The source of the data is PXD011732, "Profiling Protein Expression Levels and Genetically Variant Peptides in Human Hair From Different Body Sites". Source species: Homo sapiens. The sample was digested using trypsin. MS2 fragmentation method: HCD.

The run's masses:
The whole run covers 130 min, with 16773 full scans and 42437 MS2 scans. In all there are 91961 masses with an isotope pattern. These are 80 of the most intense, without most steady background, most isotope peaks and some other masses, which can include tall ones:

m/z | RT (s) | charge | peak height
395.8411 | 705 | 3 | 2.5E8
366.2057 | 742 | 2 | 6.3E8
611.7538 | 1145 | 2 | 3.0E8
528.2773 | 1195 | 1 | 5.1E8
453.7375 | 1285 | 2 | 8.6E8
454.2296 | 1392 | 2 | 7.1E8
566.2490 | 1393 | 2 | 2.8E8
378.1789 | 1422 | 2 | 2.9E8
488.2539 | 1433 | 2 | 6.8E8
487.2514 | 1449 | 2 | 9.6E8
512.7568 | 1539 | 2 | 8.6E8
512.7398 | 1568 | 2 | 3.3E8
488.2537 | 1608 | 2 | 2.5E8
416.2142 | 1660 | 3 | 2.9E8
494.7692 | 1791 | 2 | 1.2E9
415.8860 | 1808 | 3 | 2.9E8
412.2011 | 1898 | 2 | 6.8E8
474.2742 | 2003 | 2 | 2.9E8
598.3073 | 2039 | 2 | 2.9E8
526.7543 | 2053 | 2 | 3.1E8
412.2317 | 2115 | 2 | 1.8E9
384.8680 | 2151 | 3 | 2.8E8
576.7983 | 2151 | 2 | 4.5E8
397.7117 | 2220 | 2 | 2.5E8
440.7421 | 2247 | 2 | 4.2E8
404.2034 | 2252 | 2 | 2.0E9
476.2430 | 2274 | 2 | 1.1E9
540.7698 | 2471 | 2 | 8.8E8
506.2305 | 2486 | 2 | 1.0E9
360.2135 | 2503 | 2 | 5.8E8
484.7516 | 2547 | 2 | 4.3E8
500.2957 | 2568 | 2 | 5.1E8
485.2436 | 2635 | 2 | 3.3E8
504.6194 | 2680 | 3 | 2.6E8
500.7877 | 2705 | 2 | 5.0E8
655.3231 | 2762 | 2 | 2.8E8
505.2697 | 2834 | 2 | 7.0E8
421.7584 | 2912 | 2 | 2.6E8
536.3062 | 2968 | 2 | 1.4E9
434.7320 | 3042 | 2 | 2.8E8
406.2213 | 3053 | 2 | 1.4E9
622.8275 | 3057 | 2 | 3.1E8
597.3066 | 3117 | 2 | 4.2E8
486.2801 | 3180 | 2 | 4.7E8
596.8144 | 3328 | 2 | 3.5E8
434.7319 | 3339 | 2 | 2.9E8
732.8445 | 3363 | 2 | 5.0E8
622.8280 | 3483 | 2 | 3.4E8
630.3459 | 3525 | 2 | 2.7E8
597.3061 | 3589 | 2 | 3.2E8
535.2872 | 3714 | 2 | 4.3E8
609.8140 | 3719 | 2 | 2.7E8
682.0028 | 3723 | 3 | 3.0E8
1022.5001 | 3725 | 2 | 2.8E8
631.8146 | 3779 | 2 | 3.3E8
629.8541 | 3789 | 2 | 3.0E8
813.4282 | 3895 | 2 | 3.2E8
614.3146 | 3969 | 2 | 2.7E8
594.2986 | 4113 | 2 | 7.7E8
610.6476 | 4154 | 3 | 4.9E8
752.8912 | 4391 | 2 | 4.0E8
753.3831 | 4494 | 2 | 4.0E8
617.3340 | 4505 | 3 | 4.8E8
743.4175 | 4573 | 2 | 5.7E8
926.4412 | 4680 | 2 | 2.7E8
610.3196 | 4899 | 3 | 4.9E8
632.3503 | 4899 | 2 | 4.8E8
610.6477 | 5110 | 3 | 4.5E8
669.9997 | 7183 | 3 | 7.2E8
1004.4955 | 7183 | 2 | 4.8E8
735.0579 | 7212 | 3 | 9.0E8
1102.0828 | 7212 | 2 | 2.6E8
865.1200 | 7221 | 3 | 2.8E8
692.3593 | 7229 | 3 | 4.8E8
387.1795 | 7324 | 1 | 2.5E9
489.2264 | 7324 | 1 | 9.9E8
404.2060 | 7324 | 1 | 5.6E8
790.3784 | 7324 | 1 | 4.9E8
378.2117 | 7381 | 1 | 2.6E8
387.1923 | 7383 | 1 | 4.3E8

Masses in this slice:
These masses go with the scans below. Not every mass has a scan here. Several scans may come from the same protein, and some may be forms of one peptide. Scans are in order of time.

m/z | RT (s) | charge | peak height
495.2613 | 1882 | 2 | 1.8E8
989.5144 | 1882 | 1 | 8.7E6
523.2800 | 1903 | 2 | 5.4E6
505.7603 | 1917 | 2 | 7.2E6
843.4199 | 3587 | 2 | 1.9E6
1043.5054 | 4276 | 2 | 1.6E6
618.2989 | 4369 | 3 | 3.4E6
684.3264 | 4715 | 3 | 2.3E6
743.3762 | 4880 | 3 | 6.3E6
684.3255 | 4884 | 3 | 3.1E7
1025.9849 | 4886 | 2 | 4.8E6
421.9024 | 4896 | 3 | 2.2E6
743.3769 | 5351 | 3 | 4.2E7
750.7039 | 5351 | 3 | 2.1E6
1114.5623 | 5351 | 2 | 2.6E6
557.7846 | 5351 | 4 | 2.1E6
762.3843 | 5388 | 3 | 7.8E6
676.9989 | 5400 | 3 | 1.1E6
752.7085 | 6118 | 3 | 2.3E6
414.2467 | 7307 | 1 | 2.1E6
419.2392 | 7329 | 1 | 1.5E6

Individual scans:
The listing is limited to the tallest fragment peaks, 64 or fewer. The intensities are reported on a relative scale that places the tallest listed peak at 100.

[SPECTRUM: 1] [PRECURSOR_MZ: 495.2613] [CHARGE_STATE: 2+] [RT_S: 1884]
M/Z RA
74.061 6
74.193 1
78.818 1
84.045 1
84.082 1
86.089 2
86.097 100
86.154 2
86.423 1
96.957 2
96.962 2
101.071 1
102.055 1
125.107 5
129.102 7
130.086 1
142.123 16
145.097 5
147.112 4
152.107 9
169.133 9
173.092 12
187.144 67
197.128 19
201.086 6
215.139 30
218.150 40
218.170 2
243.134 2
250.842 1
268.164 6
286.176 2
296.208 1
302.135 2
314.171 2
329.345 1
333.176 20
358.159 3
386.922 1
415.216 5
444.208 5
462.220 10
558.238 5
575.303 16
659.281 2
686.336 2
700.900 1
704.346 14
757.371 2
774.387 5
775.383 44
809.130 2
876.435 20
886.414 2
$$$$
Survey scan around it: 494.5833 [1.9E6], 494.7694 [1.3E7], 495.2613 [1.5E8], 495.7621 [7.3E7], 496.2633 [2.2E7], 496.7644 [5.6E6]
Suggested sequence: LTAEIEN(+0.98)AK [high, 99%]
Marked peaks: Imm-T = 74.061, Imm-E-H2O = 84.045, Imm-K-NH3 = 84.082, Imm-L/I = 86.097, Imm-E = 102.055, y1-H2O = 129.102, y1-NH3 = 130.086, TA-CO internal = 145.097, y1 = 147.112, TA internal = 173.092, a2 = 187.144, b2-H2O = 197.128, AE internal = 201.086, b2 = 215.139, y2 = 218.150, EI internal = 243.134, b3-H2O = 268.164, b3 = 286.176, TAE internal = 302.135, AEI internal = 314.171, y3 = 333.176, IEN(+0.98) internal = 358.159, b4 = 415.216, y4-H2O = 444.208, y4 = 462.220, y5 = 575.303, y6-H2O = 686.336, y6 = 704.346, y7-H2O = 757.371, y7 = 775.383, y8 = 876.435

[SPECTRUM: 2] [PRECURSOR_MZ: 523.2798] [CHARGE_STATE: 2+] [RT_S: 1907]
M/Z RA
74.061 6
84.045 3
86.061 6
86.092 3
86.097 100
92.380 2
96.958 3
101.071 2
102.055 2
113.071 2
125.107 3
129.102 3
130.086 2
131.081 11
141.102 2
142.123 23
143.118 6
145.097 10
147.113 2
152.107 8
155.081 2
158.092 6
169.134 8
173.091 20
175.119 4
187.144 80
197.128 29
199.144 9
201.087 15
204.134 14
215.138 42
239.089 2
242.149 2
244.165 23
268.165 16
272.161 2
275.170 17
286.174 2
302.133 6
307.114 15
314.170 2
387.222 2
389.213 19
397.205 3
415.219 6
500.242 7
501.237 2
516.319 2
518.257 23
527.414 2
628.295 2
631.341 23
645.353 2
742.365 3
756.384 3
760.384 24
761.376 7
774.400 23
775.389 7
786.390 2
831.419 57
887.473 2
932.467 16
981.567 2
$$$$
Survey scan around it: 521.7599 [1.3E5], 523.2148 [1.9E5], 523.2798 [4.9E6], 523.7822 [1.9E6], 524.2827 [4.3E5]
Suggested sequence: no peptide assigned

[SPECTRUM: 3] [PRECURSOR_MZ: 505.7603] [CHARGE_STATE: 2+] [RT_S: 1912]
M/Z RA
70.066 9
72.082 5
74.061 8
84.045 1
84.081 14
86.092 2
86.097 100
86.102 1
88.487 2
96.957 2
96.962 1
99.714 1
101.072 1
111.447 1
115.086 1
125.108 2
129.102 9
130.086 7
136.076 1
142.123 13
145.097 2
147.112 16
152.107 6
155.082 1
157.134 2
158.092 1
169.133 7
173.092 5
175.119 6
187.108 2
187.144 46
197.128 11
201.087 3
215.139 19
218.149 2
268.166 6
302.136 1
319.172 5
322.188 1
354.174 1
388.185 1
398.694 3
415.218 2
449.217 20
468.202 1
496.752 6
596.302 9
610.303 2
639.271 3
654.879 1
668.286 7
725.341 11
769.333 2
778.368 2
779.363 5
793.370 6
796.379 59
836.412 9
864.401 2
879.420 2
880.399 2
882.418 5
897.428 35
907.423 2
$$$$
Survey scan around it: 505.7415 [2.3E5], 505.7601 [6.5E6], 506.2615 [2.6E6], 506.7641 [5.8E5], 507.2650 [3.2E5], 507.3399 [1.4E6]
Compared with scan 1, this peptide measures about 21.00 Da heavier. Shared peaks include scan 1's b2, b4, y1 and y2. Shifted by that mass: that scan's y5 to 596.302, y6 to 725.341, y7 to 796.379, y8 to 897.428.
Suggested sequence: LTAEIENAK and a sodium ion in place of a proton (+21.982 Da), position not fixed by the fragments [fairly high, 90%]
Marked peaks: Imm-T = 74.061, Imm-E-H2O = 84.045, Imm-K-NH3 = 84.081, Imm-L/I = 86.097, y1-H2O = 129.102, y1-NH3 = 130.086, TA-CO internal = 145.097, y1 = 147.112, TA-H2O internal = 155.082, TA internal = 173.092, a2 = 187.144, b2-H2O = 197.128, AE internal = 201.087, b2 = 215.139, y2 = 218.149, b3-H2O = 268.166, TAE internal = 302.136, y6-H2O++ = 354.174, y7++ = 398.694, b4 = 415.218, y8++ = 449.217, p-H2O++ = 496.752, y5 = 596.302, y6 = 725.341, y7-H2O = 778.368, b7 = 793.370, y7 = 796.379, a8 = 836.412, b8 = 864.401, y8-H2O = 879.420, y8-NH3 = 880.399, y8 = 897.428

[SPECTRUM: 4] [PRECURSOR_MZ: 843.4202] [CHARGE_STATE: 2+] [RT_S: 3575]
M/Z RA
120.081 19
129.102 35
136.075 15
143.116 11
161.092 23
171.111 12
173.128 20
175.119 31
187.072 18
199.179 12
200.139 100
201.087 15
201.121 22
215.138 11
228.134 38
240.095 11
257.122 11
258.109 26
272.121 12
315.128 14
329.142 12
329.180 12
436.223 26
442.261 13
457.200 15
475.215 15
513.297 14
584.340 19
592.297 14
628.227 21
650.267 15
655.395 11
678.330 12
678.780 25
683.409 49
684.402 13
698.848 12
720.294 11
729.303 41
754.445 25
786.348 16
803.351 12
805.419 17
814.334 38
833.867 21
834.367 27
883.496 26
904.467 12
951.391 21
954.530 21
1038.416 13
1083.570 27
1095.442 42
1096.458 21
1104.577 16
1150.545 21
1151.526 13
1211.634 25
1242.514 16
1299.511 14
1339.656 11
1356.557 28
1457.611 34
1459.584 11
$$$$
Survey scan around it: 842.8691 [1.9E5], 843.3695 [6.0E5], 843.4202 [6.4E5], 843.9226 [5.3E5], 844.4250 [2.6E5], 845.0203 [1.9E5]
Suggested sequence: AKLEAAVAEAEQQGEAA [high, 99%]
Marked peaks: y2 = 161.092, b2 = 200.139, GEA-H2O internal = 240.095, GEA internal = 258.109, y3-H2O = 272.121, QGE internal = 315.128, y4-H2O = 329.142, b4 = 442.261, y5-H2O = 457.200, y5 = 475.215, b5 = 513.297, b6 = 584.340, b7 = 683.409, b14++ = 698.848, b8 = 754.445, y8 = 803.351, b9 = 883.496, b10 = 954.530, b11 = 1083.570, b12 = 1211.634

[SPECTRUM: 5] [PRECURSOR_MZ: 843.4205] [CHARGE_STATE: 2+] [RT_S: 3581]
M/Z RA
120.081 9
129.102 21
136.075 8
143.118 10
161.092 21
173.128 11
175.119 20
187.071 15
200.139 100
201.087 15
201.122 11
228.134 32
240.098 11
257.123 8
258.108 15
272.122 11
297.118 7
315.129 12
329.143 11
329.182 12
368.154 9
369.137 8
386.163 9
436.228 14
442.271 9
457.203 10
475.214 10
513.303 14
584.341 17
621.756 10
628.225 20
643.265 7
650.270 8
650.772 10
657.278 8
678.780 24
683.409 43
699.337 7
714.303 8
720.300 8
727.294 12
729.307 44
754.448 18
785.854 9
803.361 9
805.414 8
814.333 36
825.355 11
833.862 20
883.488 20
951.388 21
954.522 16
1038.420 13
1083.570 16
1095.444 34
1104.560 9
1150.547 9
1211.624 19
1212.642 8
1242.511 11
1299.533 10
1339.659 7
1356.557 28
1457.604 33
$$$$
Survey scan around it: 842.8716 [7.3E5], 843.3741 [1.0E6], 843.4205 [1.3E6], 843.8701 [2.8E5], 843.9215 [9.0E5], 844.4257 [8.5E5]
Same precursor as scan 4 and at about the same time. Shared peaks include scan 4's b8, b9, b10, b11, b12, y2, y5 and y8.
Suggested sequence: AKLEAAVAEAEQQGEAA [high, 99%]
Marked peaks: y2 = 161.092, b2 = 200.139, GEA-H2O internal = 240.098, GEA internal = 258.108, y3-H2O = 272.122, QGE-H2O internal = 297.118, QGE internal = 315.129, y4-H2O = 329.143, b4 = 442.271, y5-H2O = 457.203, y5 = 475.214, b5 = 513.303, b6 = 584.341, b7 = 683.409, y7-H2O = 714.303, b8 = 754.448, y8 = 803.361, b9 = 883.488, b10 = 954.522, b11 = 1083.570, b12 = 1211.624

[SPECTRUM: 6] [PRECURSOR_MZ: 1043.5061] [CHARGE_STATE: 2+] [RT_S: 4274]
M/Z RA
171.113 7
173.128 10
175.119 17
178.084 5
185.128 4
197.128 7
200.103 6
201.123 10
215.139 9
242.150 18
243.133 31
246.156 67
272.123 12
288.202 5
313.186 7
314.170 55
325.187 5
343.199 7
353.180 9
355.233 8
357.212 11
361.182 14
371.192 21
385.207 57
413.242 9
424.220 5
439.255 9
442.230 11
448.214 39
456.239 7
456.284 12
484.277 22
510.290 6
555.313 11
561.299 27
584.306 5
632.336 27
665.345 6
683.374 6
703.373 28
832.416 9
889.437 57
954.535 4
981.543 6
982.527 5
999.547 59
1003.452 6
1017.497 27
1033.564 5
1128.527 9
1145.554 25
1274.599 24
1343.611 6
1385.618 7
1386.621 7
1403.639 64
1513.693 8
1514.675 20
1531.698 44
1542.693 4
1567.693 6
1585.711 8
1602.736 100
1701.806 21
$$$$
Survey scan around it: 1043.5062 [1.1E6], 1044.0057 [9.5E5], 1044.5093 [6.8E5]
Suggested sequence: LEAAVAE(+57.02)AEQQGEAALSDAR [medium, 70%]
Marked peaks: AV internal = 171.113, LS-CO internal = 173.128, y1 = 175.119, AL internal = 185.128, LS internal = 201.123, a2 = 215.139, AAV internal = 242.150, b2 = 243.133, y2 = 246.156, EAA internal = 272.123, AAVA internal = 313.186, b3 = 314.170, AALS internal = 343.199, a4 = 357.212, y3 = 361.182, EAAV internal = 371.192, b4 = 385.207, y4 = 448.214, a5 = 456.284, b5 = 484.277, b6 = 555.313, y5 = 561.299, y6 = 632.336, y7 = 703.373, y8 = 832.416, y9 = 889.437, y10 = 1017.497, y11-NH3 = 1128.527, y11 = 1145.554, y12 = 1274.599, y14-H2O = 1513.693, y14-NH3 = 1514.675, y14 = 1531.698, y15-NH3 = 1585.711, y15 = 1602.736, y16 = 1701.806

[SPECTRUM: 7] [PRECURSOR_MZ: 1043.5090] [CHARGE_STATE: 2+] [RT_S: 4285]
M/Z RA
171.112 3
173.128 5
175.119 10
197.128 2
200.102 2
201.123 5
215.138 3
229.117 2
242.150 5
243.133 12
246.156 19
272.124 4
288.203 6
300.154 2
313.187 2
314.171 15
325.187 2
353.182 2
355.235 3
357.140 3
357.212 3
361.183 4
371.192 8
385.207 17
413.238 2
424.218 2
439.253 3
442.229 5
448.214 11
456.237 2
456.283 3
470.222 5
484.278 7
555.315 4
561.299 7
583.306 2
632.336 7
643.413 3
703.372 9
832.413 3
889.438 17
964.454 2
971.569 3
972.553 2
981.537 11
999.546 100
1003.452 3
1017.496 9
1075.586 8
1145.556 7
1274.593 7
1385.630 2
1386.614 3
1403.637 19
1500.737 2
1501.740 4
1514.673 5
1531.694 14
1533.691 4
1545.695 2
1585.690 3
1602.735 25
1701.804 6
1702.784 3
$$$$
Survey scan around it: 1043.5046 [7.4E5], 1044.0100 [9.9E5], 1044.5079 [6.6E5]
Suggested sequence: LEAAVAE(+57.02)AEQQGEAALSDAR [low, 60%]; LEAAVAEAE(+57.02)QQGEAALSDAR [very low, 5%]
The fragments leave the site open.
Marked peaks (best match): AV internal = 171.112, LS-CO internal = 173.128, y1 = 175.119, LS internal = 201.123, a2 = 215.138, AAV internal = 242.150, b2 = 243.133, y2 = 246.156, EAA internal = 272.124, AAVA internal = 313.187, b3 = 314.171, a4 = 357.212, y3 = 361.183, EAAV internal = 371.192, b4 = 385.207, y4 = 448.214, a5 = 456.283, b5 = 484.278, b6 = 555.315, y5 = 561.299, y6 = 632.336, y7 = 703.372, y8 = 832.413, y9 = 889.438, y10 = 1017.496, y11 = 1145.556, y12 = 1274.593, y14-NH3 = 1514.673, y14 = 1531.694, y15 = 1602.735, y16 = 1701.804

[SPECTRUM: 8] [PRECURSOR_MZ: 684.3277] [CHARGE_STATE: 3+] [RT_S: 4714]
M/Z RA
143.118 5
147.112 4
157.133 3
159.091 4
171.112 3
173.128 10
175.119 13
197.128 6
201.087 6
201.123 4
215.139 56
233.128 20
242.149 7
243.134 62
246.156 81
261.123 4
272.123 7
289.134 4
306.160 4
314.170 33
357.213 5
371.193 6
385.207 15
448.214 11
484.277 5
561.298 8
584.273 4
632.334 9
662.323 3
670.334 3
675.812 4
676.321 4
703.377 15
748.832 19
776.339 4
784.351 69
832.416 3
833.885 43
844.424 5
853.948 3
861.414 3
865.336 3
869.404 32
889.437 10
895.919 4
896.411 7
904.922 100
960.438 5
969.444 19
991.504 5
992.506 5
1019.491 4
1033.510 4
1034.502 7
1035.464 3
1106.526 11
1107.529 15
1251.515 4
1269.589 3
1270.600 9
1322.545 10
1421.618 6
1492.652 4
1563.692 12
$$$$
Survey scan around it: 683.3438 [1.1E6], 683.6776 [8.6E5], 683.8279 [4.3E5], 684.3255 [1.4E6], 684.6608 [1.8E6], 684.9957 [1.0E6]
Suggested sequence: LEAAVAEAEQQGEAALSDAR with a sodium ion in place of a proton (+21.982 Da); the site is not settled [fairly high, 90%]
Marked peaks: AV-CO internal = 143.118, AV internal = 171.112, LS-CO internal = 173.128, y1 = 175.119, EA internal = 201.087, LS internal = 201.123, a2 = 215.139, AAV internal = 242.149, b2 = 243.134, y2 = 246.156, EAA internal = 272.123, b3 = 314.170, a4 = 357.213, EAAV internal = 371.193, b4 = 385.207, y4 = 448.214, b5 = 484.277, y5 = 561.298, y6 = 632.334, y7 = 703.377, y14++ = 748.832, y15++ = 784.351, y8 = 832.416, y16++ = 833.885, y17++ = 869.404, y9 = 889.437, y18-H2O++ = 895.919, y18-NH3++ = 896.411, y18++ = 904.922, y19-H2O++ = 960.438, y19++ = 969.444

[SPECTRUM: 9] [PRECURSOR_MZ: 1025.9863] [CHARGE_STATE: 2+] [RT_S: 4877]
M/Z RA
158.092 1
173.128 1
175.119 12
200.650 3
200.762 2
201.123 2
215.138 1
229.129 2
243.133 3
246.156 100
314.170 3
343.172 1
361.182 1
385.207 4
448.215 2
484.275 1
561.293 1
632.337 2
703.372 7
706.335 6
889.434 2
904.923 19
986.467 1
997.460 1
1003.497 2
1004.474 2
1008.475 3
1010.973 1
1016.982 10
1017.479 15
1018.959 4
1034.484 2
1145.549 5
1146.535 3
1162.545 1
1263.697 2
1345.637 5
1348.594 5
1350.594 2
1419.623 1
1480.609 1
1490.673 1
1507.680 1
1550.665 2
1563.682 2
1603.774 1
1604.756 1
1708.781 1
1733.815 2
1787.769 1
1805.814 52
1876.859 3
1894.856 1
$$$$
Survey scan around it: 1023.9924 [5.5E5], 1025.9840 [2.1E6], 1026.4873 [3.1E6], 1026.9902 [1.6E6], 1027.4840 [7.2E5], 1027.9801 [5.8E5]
The same neutral mass as scan 8, in a different charge state, but 3 min later. A modification may sit on another residue here, which would move the fragments between the two sites. Recurring here: that scan's y1, y2, y4, y5, y6, y7, y9 and y18++.
Suggested sequence: LEAAVAEAEQQGEAALSDAR with a sodium ion in place of a proton (+21.982 Da) (unlocalised) [fairly high, 90%]
Marked peaks: y1-NH3 = 158.092, LS-CO internal = 173.128, y1 = 175.119, LS internal = 201.123, a2 = 215.138, y2-NH3 = 229.129, b2 = 243.133, y2 = 246.156, b3 = 314.170, y3-H2O = 343.172, y3 = 361.182, b4 = 385.207, y4 = 448.215, b5 = 484.275, y5 = 561.293, y6 = 632.337, y7 = 703.372, b7 = 706.335, y9 = 889.434, y18++ = 904.923, p-H2O++ = 1016.982, p-H2O++ 13C = 1017.479, b10 = 1034.484, y11 = 1145.549, b11 = 1162.545, y13 = 1345.637, b13 = 1348.594, b14 = 1419.623, b15 = 1490.673, y15-NH3 = 1550.665, b16 = 1603.774, b18 = 1805.814, b19 = 1876.859

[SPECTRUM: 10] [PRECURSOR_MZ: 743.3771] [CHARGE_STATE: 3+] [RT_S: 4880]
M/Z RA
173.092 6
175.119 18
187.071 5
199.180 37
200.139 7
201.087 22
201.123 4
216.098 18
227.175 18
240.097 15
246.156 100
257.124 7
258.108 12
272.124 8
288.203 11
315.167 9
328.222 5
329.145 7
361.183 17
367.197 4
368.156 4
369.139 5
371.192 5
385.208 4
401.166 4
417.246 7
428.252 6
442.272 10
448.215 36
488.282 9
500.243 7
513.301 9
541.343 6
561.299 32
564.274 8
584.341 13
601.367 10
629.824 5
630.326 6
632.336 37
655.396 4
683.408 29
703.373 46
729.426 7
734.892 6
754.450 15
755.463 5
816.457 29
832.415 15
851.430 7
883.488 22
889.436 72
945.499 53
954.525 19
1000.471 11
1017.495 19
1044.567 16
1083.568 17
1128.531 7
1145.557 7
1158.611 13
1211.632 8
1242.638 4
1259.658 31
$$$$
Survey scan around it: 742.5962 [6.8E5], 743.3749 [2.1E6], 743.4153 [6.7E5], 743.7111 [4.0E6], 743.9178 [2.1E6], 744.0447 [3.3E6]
Relative to scan 5, this peptide measures about 542.28 Da heavier. Shared peaks include scan 5's b5, b6, b7, b8, b9, b10, b11 and b12. Moved by the same mass: scan 5's y2 to 703.373 (y7 here), y5 to 1017.495 (y10 here).
Suggested sequence: AKLEAAVAEAEQQGEAALSDAR [high, 99%]
Marked peaks: EA-CO internal = 173.092, y1 = 175.119, GE internal = 187.071, b2 = 200.139, EA internal = 201.087, LS internal = 201.123, y4-NH3++ = 216.098, EQ-H2O internal = 240.097, y2 = 246.156, QQ internal = 257.124, EQ internal = 258.108, EAA internal = 272.124, AEQ internal = 329.145, y3 = 361.183, EAAV internal = 371.192, LEAA internal = 385.208, AEAE internal = 401.166, y4 = 448.215, y10-H2O++ = 500.243, b5 = 513.301, y5 = 561.299, y11-H2O++ = 564.274, b6 = 584.341, y6 = 632.336, b7 = 683.408, y7 = 703.373, b8 = 754.450, y8 = 832.415, b9 = 883.488, y9 = 889.436, b10 = 954.525, y10-NH3 = 1000.471, y10 = 1017.495, b11 = 1083.568, y11-NH3 = 1128.531, y11 = 1145.557, b12 = 1211.632
Apparently also in the isolation window: LITNVESQLAEIR, charge 2, m/z 743.42; its peaks: b2 = 227.175, y2 = 288.203, b3 = 328.222, y3 = 417.246, y4 = 488.282, y5 = 601.367, y6 = 729.426, y7 = 816.457, y8 = 945.499, y9 = 1044.567, y10 = 1158.611, y11 = 1259.658

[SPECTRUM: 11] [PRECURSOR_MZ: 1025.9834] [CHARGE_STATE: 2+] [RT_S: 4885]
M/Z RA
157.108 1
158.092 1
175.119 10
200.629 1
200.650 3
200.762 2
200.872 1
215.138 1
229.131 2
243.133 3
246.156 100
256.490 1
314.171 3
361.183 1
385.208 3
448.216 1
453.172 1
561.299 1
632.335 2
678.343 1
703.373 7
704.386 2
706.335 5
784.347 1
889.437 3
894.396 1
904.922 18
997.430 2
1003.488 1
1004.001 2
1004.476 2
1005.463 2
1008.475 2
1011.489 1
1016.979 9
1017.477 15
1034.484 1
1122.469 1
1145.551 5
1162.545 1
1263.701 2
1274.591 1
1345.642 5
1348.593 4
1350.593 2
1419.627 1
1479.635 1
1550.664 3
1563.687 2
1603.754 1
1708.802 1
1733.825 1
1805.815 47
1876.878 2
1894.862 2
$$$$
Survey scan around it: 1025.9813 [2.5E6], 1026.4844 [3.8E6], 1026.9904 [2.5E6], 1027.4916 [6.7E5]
The same precursor as scan 9 and at about the same time. The peaks in common include that scan's y4, y5, y6, y7, y9, y11, y13 and y18++.
Suggested sequence: LEAAVAEAEQQGEAALSDAR and a sodium ion in place of a proton (+21.982 Da), position not fixed by the fragments [fairly high, 90%]
Marked peaks: y1-H2O = 157.108, y1-NH3 = 158.092, y1 = 175.119, a2 = 215.138, y2-NH3 = 229.131, b2 = 243.133, y2 = 246.156, b3 = 314.171, y3 = 361.183, b4 = 385.208, y4 = 448.216, y5 = 561.299, y6 = 632.335, a7 = 678.343, y7 = 703.373, b7 = 706.335, y15++ = 784.347, y9 = 889.437, y18++ = 904.922, p-H2O++ = 1016.979, p-H2O++ 13C = 1017.477, b10 = 1034.484, y11 = 1145.551, b11 = 1162.545, y12 = 1274.591, y13 = 1345.642, b13 = 1348.593, b14 = 1419.627, y14-NH3 = 1479.635, y15-NH3 = 1550.664, b16 = 1603.754, b18 = 1805.815

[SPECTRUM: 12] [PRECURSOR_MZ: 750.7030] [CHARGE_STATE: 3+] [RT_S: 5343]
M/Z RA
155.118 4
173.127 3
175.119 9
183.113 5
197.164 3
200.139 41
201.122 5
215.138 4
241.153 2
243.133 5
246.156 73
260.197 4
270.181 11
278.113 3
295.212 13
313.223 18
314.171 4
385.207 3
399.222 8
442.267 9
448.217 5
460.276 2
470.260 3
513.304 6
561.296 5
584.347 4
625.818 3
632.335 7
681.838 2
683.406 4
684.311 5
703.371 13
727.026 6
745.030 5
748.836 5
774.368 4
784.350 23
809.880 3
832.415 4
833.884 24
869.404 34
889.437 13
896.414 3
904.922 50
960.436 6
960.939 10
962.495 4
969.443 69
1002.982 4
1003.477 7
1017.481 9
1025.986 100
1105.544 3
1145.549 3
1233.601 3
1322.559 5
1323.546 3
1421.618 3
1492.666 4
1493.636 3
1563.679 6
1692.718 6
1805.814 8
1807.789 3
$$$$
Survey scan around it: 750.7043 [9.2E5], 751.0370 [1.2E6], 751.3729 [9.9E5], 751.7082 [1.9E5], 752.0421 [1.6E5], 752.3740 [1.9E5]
Against scan 10, the neutral mass is about 21.98 Da heavier. The peaks in common include scan 10's y2, y4, y5, y6, y7, y8, y9 and y11. Shifted by that mass: that scan's b11 to 1105.544, b12 to 1233.601.
Suggested sequence: AKLEAAVAEAEQQGEAALSDAR plus a sodium ion in place of a proton (+21.982 Da), site not determined [fairly high, 90%]
Marked peaks: LS-CO internal = 173.127, y1 = 175.119, b2-NH3 = 183.113, b2 = 200.139, LS internal = 201.122, LE-CO internal = 215.138, LE internal = 243.133, y2 = 246.156, b3-H2O = 295.212, b3 = 313.223, LEA internal = 314.171, LEAA internal = 385.207, b4 = 442.267, y4 = 448.217, b5 = 513.304, y5 = 561.296, y6 = 632.335, b7 = 683.406, y13++ = 684.311, y7 = 703.371, y21+++ = 727.026, p-NH3+++ = 745.030, y14++ = 748.836, b15++ = 774.368, y15++ = 784.350, b16++ = 809.880, y8 = 832.415, y16++ = 833.884, y17++ = 869.404, y9 = 889.437, y18-NH3++ = 896.414, y18++ = 904.922, y19-H2O++ = 960.436, y19-NH3++ = 960.939, y19++ = 969.443, b20++ = 1002.982, b20++ 13C = 1003.477, y20++ = 1025.986, b11 = 1105.544, y11 = 1145.549, b12 = 1233.601

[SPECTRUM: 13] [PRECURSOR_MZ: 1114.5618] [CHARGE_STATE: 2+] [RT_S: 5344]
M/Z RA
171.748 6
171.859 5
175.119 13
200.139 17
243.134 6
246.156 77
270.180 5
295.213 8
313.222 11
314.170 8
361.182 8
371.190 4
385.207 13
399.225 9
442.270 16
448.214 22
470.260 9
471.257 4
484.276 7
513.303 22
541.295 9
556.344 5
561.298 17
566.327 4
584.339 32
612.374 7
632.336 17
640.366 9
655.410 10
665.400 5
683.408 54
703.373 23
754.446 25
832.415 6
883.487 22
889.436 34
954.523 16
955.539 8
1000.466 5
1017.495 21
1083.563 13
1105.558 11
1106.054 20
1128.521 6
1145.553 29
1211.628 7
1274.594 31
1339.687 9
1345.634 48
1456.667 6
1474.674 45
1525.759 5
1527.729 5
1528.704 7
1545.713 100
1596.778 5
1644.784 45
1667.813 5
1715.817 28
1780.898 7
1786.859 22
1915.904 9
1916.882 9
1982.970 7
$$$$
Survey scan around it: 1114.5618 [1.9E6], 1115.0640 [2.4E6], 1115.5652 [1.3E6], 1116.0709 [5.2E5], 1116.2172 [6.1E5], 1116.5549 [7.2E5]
The same neutral mass as scan 10, in a different charge state, but 8 min later. Recurring here: that scan's y4, y5, y6, y7, y8, y9, y10 and y11.
Suggested sequence: AKLEAAVAEAEQQGEAALSDAR [high, 99%]
Marked peaks: y1 = 175.119, b2 = 200.139, LE internal = 243.134, y2 = 246.156, b3-H2O = 295.213, b3 = 313.222, LEA internal = 314.170, y3 = 361.182, EAAV internal = 371.190, LEAA internal = 385.207, b4 = 442.270, y4 = 448.214, b5 = 513.303, a6 = 556.344, y5 = 561.298, b6-H2O = 566.327, b6 = 584.339, y6 = 632.336, a7 = 655.410, b7-H2O = 665.400, b7 = 683.408, y7 = 703.373, b8 = 754.446, y8 = 832.415, b9 = 883.487, y9 = 889.436, b10 = 954.523, y10-NH3 = 1000.466, y10 = 1017.495, b11 = 1083.563, p-H2O++ = 1105.558, p-NH3++ = 1106.054, y11-NH3 = 1128.521, y11 = 1145.553, b12 = 1211.628, y12 = 1274.594, b13 = 1339.687, y13 = 1345.634, y14-H2O = 1456.667, y14 = 1474.674, b15 = 1525.759, y15 = 1545.713, b16 = 1596.778, y16 = 1644.784, b17 = 1667.813, y17 = 1715.817, b18 = 1780.898, y18 = 1786.859, y19 = 1915.904, b20 = 1982.970

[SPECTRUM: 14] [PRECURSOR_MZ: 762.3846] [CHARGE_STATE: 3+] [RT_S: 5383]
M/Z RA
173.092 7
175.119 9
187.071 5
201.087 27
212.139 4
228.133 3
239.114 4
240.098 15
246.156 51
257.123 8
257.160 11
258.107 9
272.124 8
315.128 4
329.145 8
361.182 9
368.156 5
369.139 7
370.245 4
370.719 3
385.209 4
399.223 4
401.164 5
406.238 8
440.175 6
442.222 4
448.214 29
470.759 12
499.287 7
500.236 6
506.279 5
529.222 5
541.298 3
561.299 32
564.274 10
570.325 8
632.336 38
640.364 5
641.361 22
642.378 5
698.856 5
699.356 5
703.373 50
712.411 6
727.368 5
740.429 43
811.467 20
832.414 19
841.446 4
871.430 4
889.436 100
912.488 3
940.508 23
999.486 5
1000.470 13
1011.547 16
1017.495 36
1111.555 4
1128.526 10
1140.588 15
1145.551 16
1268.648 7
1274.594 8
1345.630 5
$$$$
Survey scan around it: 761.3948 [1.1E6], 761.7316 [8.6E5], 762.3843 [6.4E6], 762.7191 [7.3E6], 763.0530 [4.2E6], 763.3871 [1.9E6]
Suggested sequence: (+57.02)-AKLEAAVAEAEQQGEAALSDAR [low, 40%]; AK(+57.02)LEAAVAEAEQQGEAALSDAR [very low, 30%]
The fragments leave the site open.
Marked peaks (best match): EA-CO internal = 173.092, y1 = 175.119, GE internal = 187.071, EA internal = 201.087, EQ-H2O internal = 240.098, y2 = 246.156, QQ internal = 257.123, b2 = 257.160, EQ internal = 258.107, EAA internal = 272.124, QGE internal = 315.128, AEQ internal = 329.145, y3 = 361.182, b3 = 370.245, b7++ = 370.719, LEAA internal = 385.209, AEAE internal = 401.164, b8++ = 406.238, y4 = 448.214, b9++ = 470.759, b4 = 499.287, b10++ = 506.279, y5 = 561.299, y11-H2O++ = 564.274, b5 = 570.325, y6 = 632.336, b6 = 641.361, b13++ = 698.856, b13++ 13C = 699.356, y7 = 703.373, b14++ = 727.368, b7 = 740.429, b8 = 811.467, y8 = 832.414, y9-H2O = 871.430, y9 = 889.436, b9 = 940.508, y10-H2O = 999.486, y10-NH3 = 1000.470, b10 = 1011.547, y10 = 1017.495, y11-NH3 = 1128.526, b11 = 1140.588, y11 = 1145.551, b12 = 1268.648, y12 = 1274.594, y13 = 1345.630

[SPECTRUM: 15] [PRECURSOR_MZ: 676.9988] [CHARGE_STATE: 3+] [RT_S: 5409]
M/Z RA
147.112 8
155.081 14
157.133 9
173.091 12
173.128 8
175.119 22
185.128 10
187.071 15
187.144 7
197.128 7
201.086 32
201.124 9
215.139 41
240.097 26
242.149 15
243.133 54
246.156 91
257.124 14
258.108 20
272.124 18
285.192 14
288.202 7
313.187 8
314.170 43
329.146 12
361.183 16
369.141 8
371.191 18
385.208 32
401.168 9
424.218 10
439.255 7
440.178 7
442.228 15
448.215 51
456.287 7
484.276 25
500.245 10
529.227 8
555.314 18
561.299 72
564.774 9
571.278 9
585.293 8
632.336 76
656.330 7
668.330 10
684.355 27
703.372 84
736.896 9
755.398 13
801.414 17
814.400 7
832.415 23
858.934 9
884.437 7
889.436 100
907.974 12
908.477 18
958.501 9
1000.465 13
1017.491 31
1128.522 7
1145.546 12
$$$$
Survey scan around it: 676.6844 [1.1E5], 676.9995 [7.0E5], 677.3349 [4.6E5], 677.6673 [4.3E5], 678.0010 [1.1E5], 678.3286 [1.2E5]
Against scan 11, the neutral mass is about 21.98 Da lighter. Shared peaks include that scan's y2, y3, y4, y5, y6, y7, y9 and y11. Moved by the same mass: scan 11's b7 to 684.355.
Suggested sequence: LEAAVAEAEQQGEAALSDAR [high, 99%]
Marked peaks: AL-CO internal = 157.133, EA-CO internal = 173.091, LS-CO internal = 173.128, y1 = 175.119, AL internal = 185.128, GE internal = 187.071, EA internal = 201.086, LS internal = 201.124, a2 = 215.139, EQ-H2O internal = 240.097, AAV internal = 242.149, b2 = 243.133, y2 = 246.156, QQ internal = 257.124, EQ internal = 258.108, EAA internal = 272.124, AAVA internal = 313.187, b3 = 314.170, AEQ internal = 329.146, y3 = 361.183, EAAV internal = 371.191, b4 = 385.208, AEAE internal = 401.168, y4 = 448.215, b5 = 484.276, y10-H2O++ = 500.245, b6 = 555.314, y5 = 561.299, y6 = 632.336, b7 = 684.355, y7 = 703.372, b8 = 755.398, y8-H2O = 814.400, y8 = 832.415, b9 = 884.437, y9 = 889.436, y10-NH3 = 1000.465, y10 = 1017.491, y11-NH3 = 1128.522, y11 = 1145.546

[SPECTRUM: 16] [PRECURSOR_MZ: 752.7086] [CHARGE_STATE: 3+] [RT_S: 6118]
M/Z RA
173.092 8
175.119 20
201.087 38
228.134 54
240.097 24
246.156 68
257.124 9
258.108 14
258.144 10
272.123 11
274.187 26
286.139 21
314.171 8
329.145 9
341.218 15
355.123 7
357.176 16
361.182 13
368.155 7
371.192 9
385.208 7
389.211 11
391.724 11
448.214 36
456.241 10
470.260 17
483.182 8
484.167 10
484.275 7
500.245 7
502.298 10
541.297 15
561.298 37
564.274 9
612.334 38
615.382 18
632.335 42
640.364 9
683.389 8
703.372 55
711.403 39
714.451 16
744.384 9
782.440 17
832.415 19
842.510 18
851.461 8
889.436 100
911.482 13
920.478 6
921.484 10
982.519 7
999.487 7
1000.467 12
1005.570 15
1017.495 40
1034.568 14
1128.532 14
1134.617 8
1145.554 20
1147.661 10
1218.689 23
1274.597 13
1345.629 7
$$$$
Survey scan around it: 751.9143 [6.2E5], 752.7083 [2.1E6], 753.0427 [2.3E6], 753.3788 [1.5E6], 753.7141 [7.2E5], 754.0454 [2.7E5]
Compared with scan 10, this peptide measures about 27.99 Da heavier. Recurring here: that scan's y4, y5, y6, y7, y8, y9, y10 and y11. Moved by the same mass: scan 10's b2 to 228.134, b5 to 541.297, b6 to 612.334, b7 to 711.403, b8 to 782.440.
Suggested sequence: (+27.99)-AKLEAAVAEAEQQGEAALSDAR [low, 55%]; AK(+27.99)LEAAVAEAEQQGEAALSDAR [very low, 35%]
The fragments leave the site open.
Marked peaks (best match): EA-CO internal = 173.092, y1 = 175.119, EA internal = 201.087, b2 = 228.134, EQ-H2O internal = 240.097, y2 = 246.156, QQ internal = 257.124, EQ internal = 258.108, EAA internal = 272.123, LEA internal = 314.171, AEQ internal = 329.145, b3 = 341.218, y3 = 361.182, EAAV internal = 371.192, LEAA internal = 385.208, b8++ = 391.724, y4 = 448.214, b9++ = 456.241, b4 = 470.260, y10-H2O++ = 500.245, b5 = 541.297, y5 = 561.298, y11-H2O++ = 564.274, b6 = 612.334, y6 = 632.335, y7 = 703.372, b7 = 711.403, b8 = 782.440, y8 = 832.415, y9 = 889.436, b9 = 911.482, b10 = 982.519, y10-H2O = 999.487, y10-NH3 = 1000.467, y10 = 1017.495, y11-NH3 = 1128.532, y11 = 1145.554, y12 = 1274.597, y13 = 1345.629

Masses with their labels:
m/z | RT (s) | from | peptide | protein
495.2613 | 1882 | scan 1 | LTAEIEN(+0.98)AK | KRT85 (or a close relative)
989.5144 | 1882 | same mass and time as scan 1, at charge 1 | LTAEIEN(+0.98)AK | KRT85 (or a close relative)
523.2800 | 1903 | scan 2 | no label | -
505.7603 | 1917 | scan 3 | LTAEIENAK and a sodium ion in place of a proton (+21.982 Da), position not fixed by the fragments | KRT85 (or a close relative)
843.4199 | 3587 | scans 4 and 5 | AKLEAAVAEAEQQGEAA | KRT85 (or a close relative)
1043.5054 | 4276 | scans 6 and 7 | LEAAVAE(+57.02)AEQQGEAALSDAR (uncertain) | KRT85 (or a close relative), if the peptide is right
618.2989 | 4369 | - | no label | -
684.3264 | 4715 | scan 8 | LEAAVAEAEQQGEAALSDAR with a sodium ion in place of a proton (+21.982 Da) (unlocalised) | KRT85 (or a close relative)
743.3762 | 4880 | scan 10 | AKLEAAVAEAEQQGEAALSDAR | KRT85 (or a close relative)
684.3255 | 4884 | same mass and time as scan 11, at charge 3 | LEAAVAEAEQQGEAALSDAR with a sodium ion in place of a proton (+21.982 Da) (unlocalised) | KRT85 (or a close relative)
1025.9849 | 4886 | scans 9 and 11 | LEAAVAEAEQQGEAALSDAR with a sodium ion in place of a proton (+21.982 Da); the site is not settled | KRT85 (or a close relative)
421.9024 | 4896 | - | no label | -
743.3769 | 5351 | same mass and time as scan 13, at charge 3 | AKLEAAVAEAEQQGEAALSDAR | KRT85 (or a close relative)
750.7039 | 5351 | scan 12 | AKLEAAVAEAEQQGEAALSDAR with a sodium ion in place of a proton (+21.982 Da) (unlocalised) | KRT85 (or a close relative)
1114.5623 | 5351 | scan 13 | AKLEAAVAEAEQQGEAALSDAR | KRT85 (or a close relative)
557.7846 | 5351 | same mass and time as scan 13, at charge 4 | AKLEAAVAEAEQQGEAALSDAR | KRT85 (or a close relative)
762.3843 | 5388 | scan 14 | (+57.02)-AKLEAAVAEAEQQGEAALSDAR (only a guess) | KRT85 (or a close relative), if the peptide is right
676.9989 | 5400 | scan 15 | LEAAVAEAEQQGEAALSDAR | KRT85 (or a close relative)
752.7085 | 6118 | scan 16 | (+27.99)-AKLEAAVAEAEQQGEAALSDAR (site uncertain) | KRT85 (or a close relative)
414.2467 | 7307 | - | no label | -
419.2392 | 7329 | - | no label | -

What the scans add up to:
- Scans 1, 3, 4, 5, 8, 9, 10, 11, 12, 13, 15 and 16: 4 peptides of Keratin, type II cuticular Hb5 (KRT85, P78386). These scans cover residues 349-357 and 361-382 of its 507 residues. Scans 6, 7 and 14 may belong here too.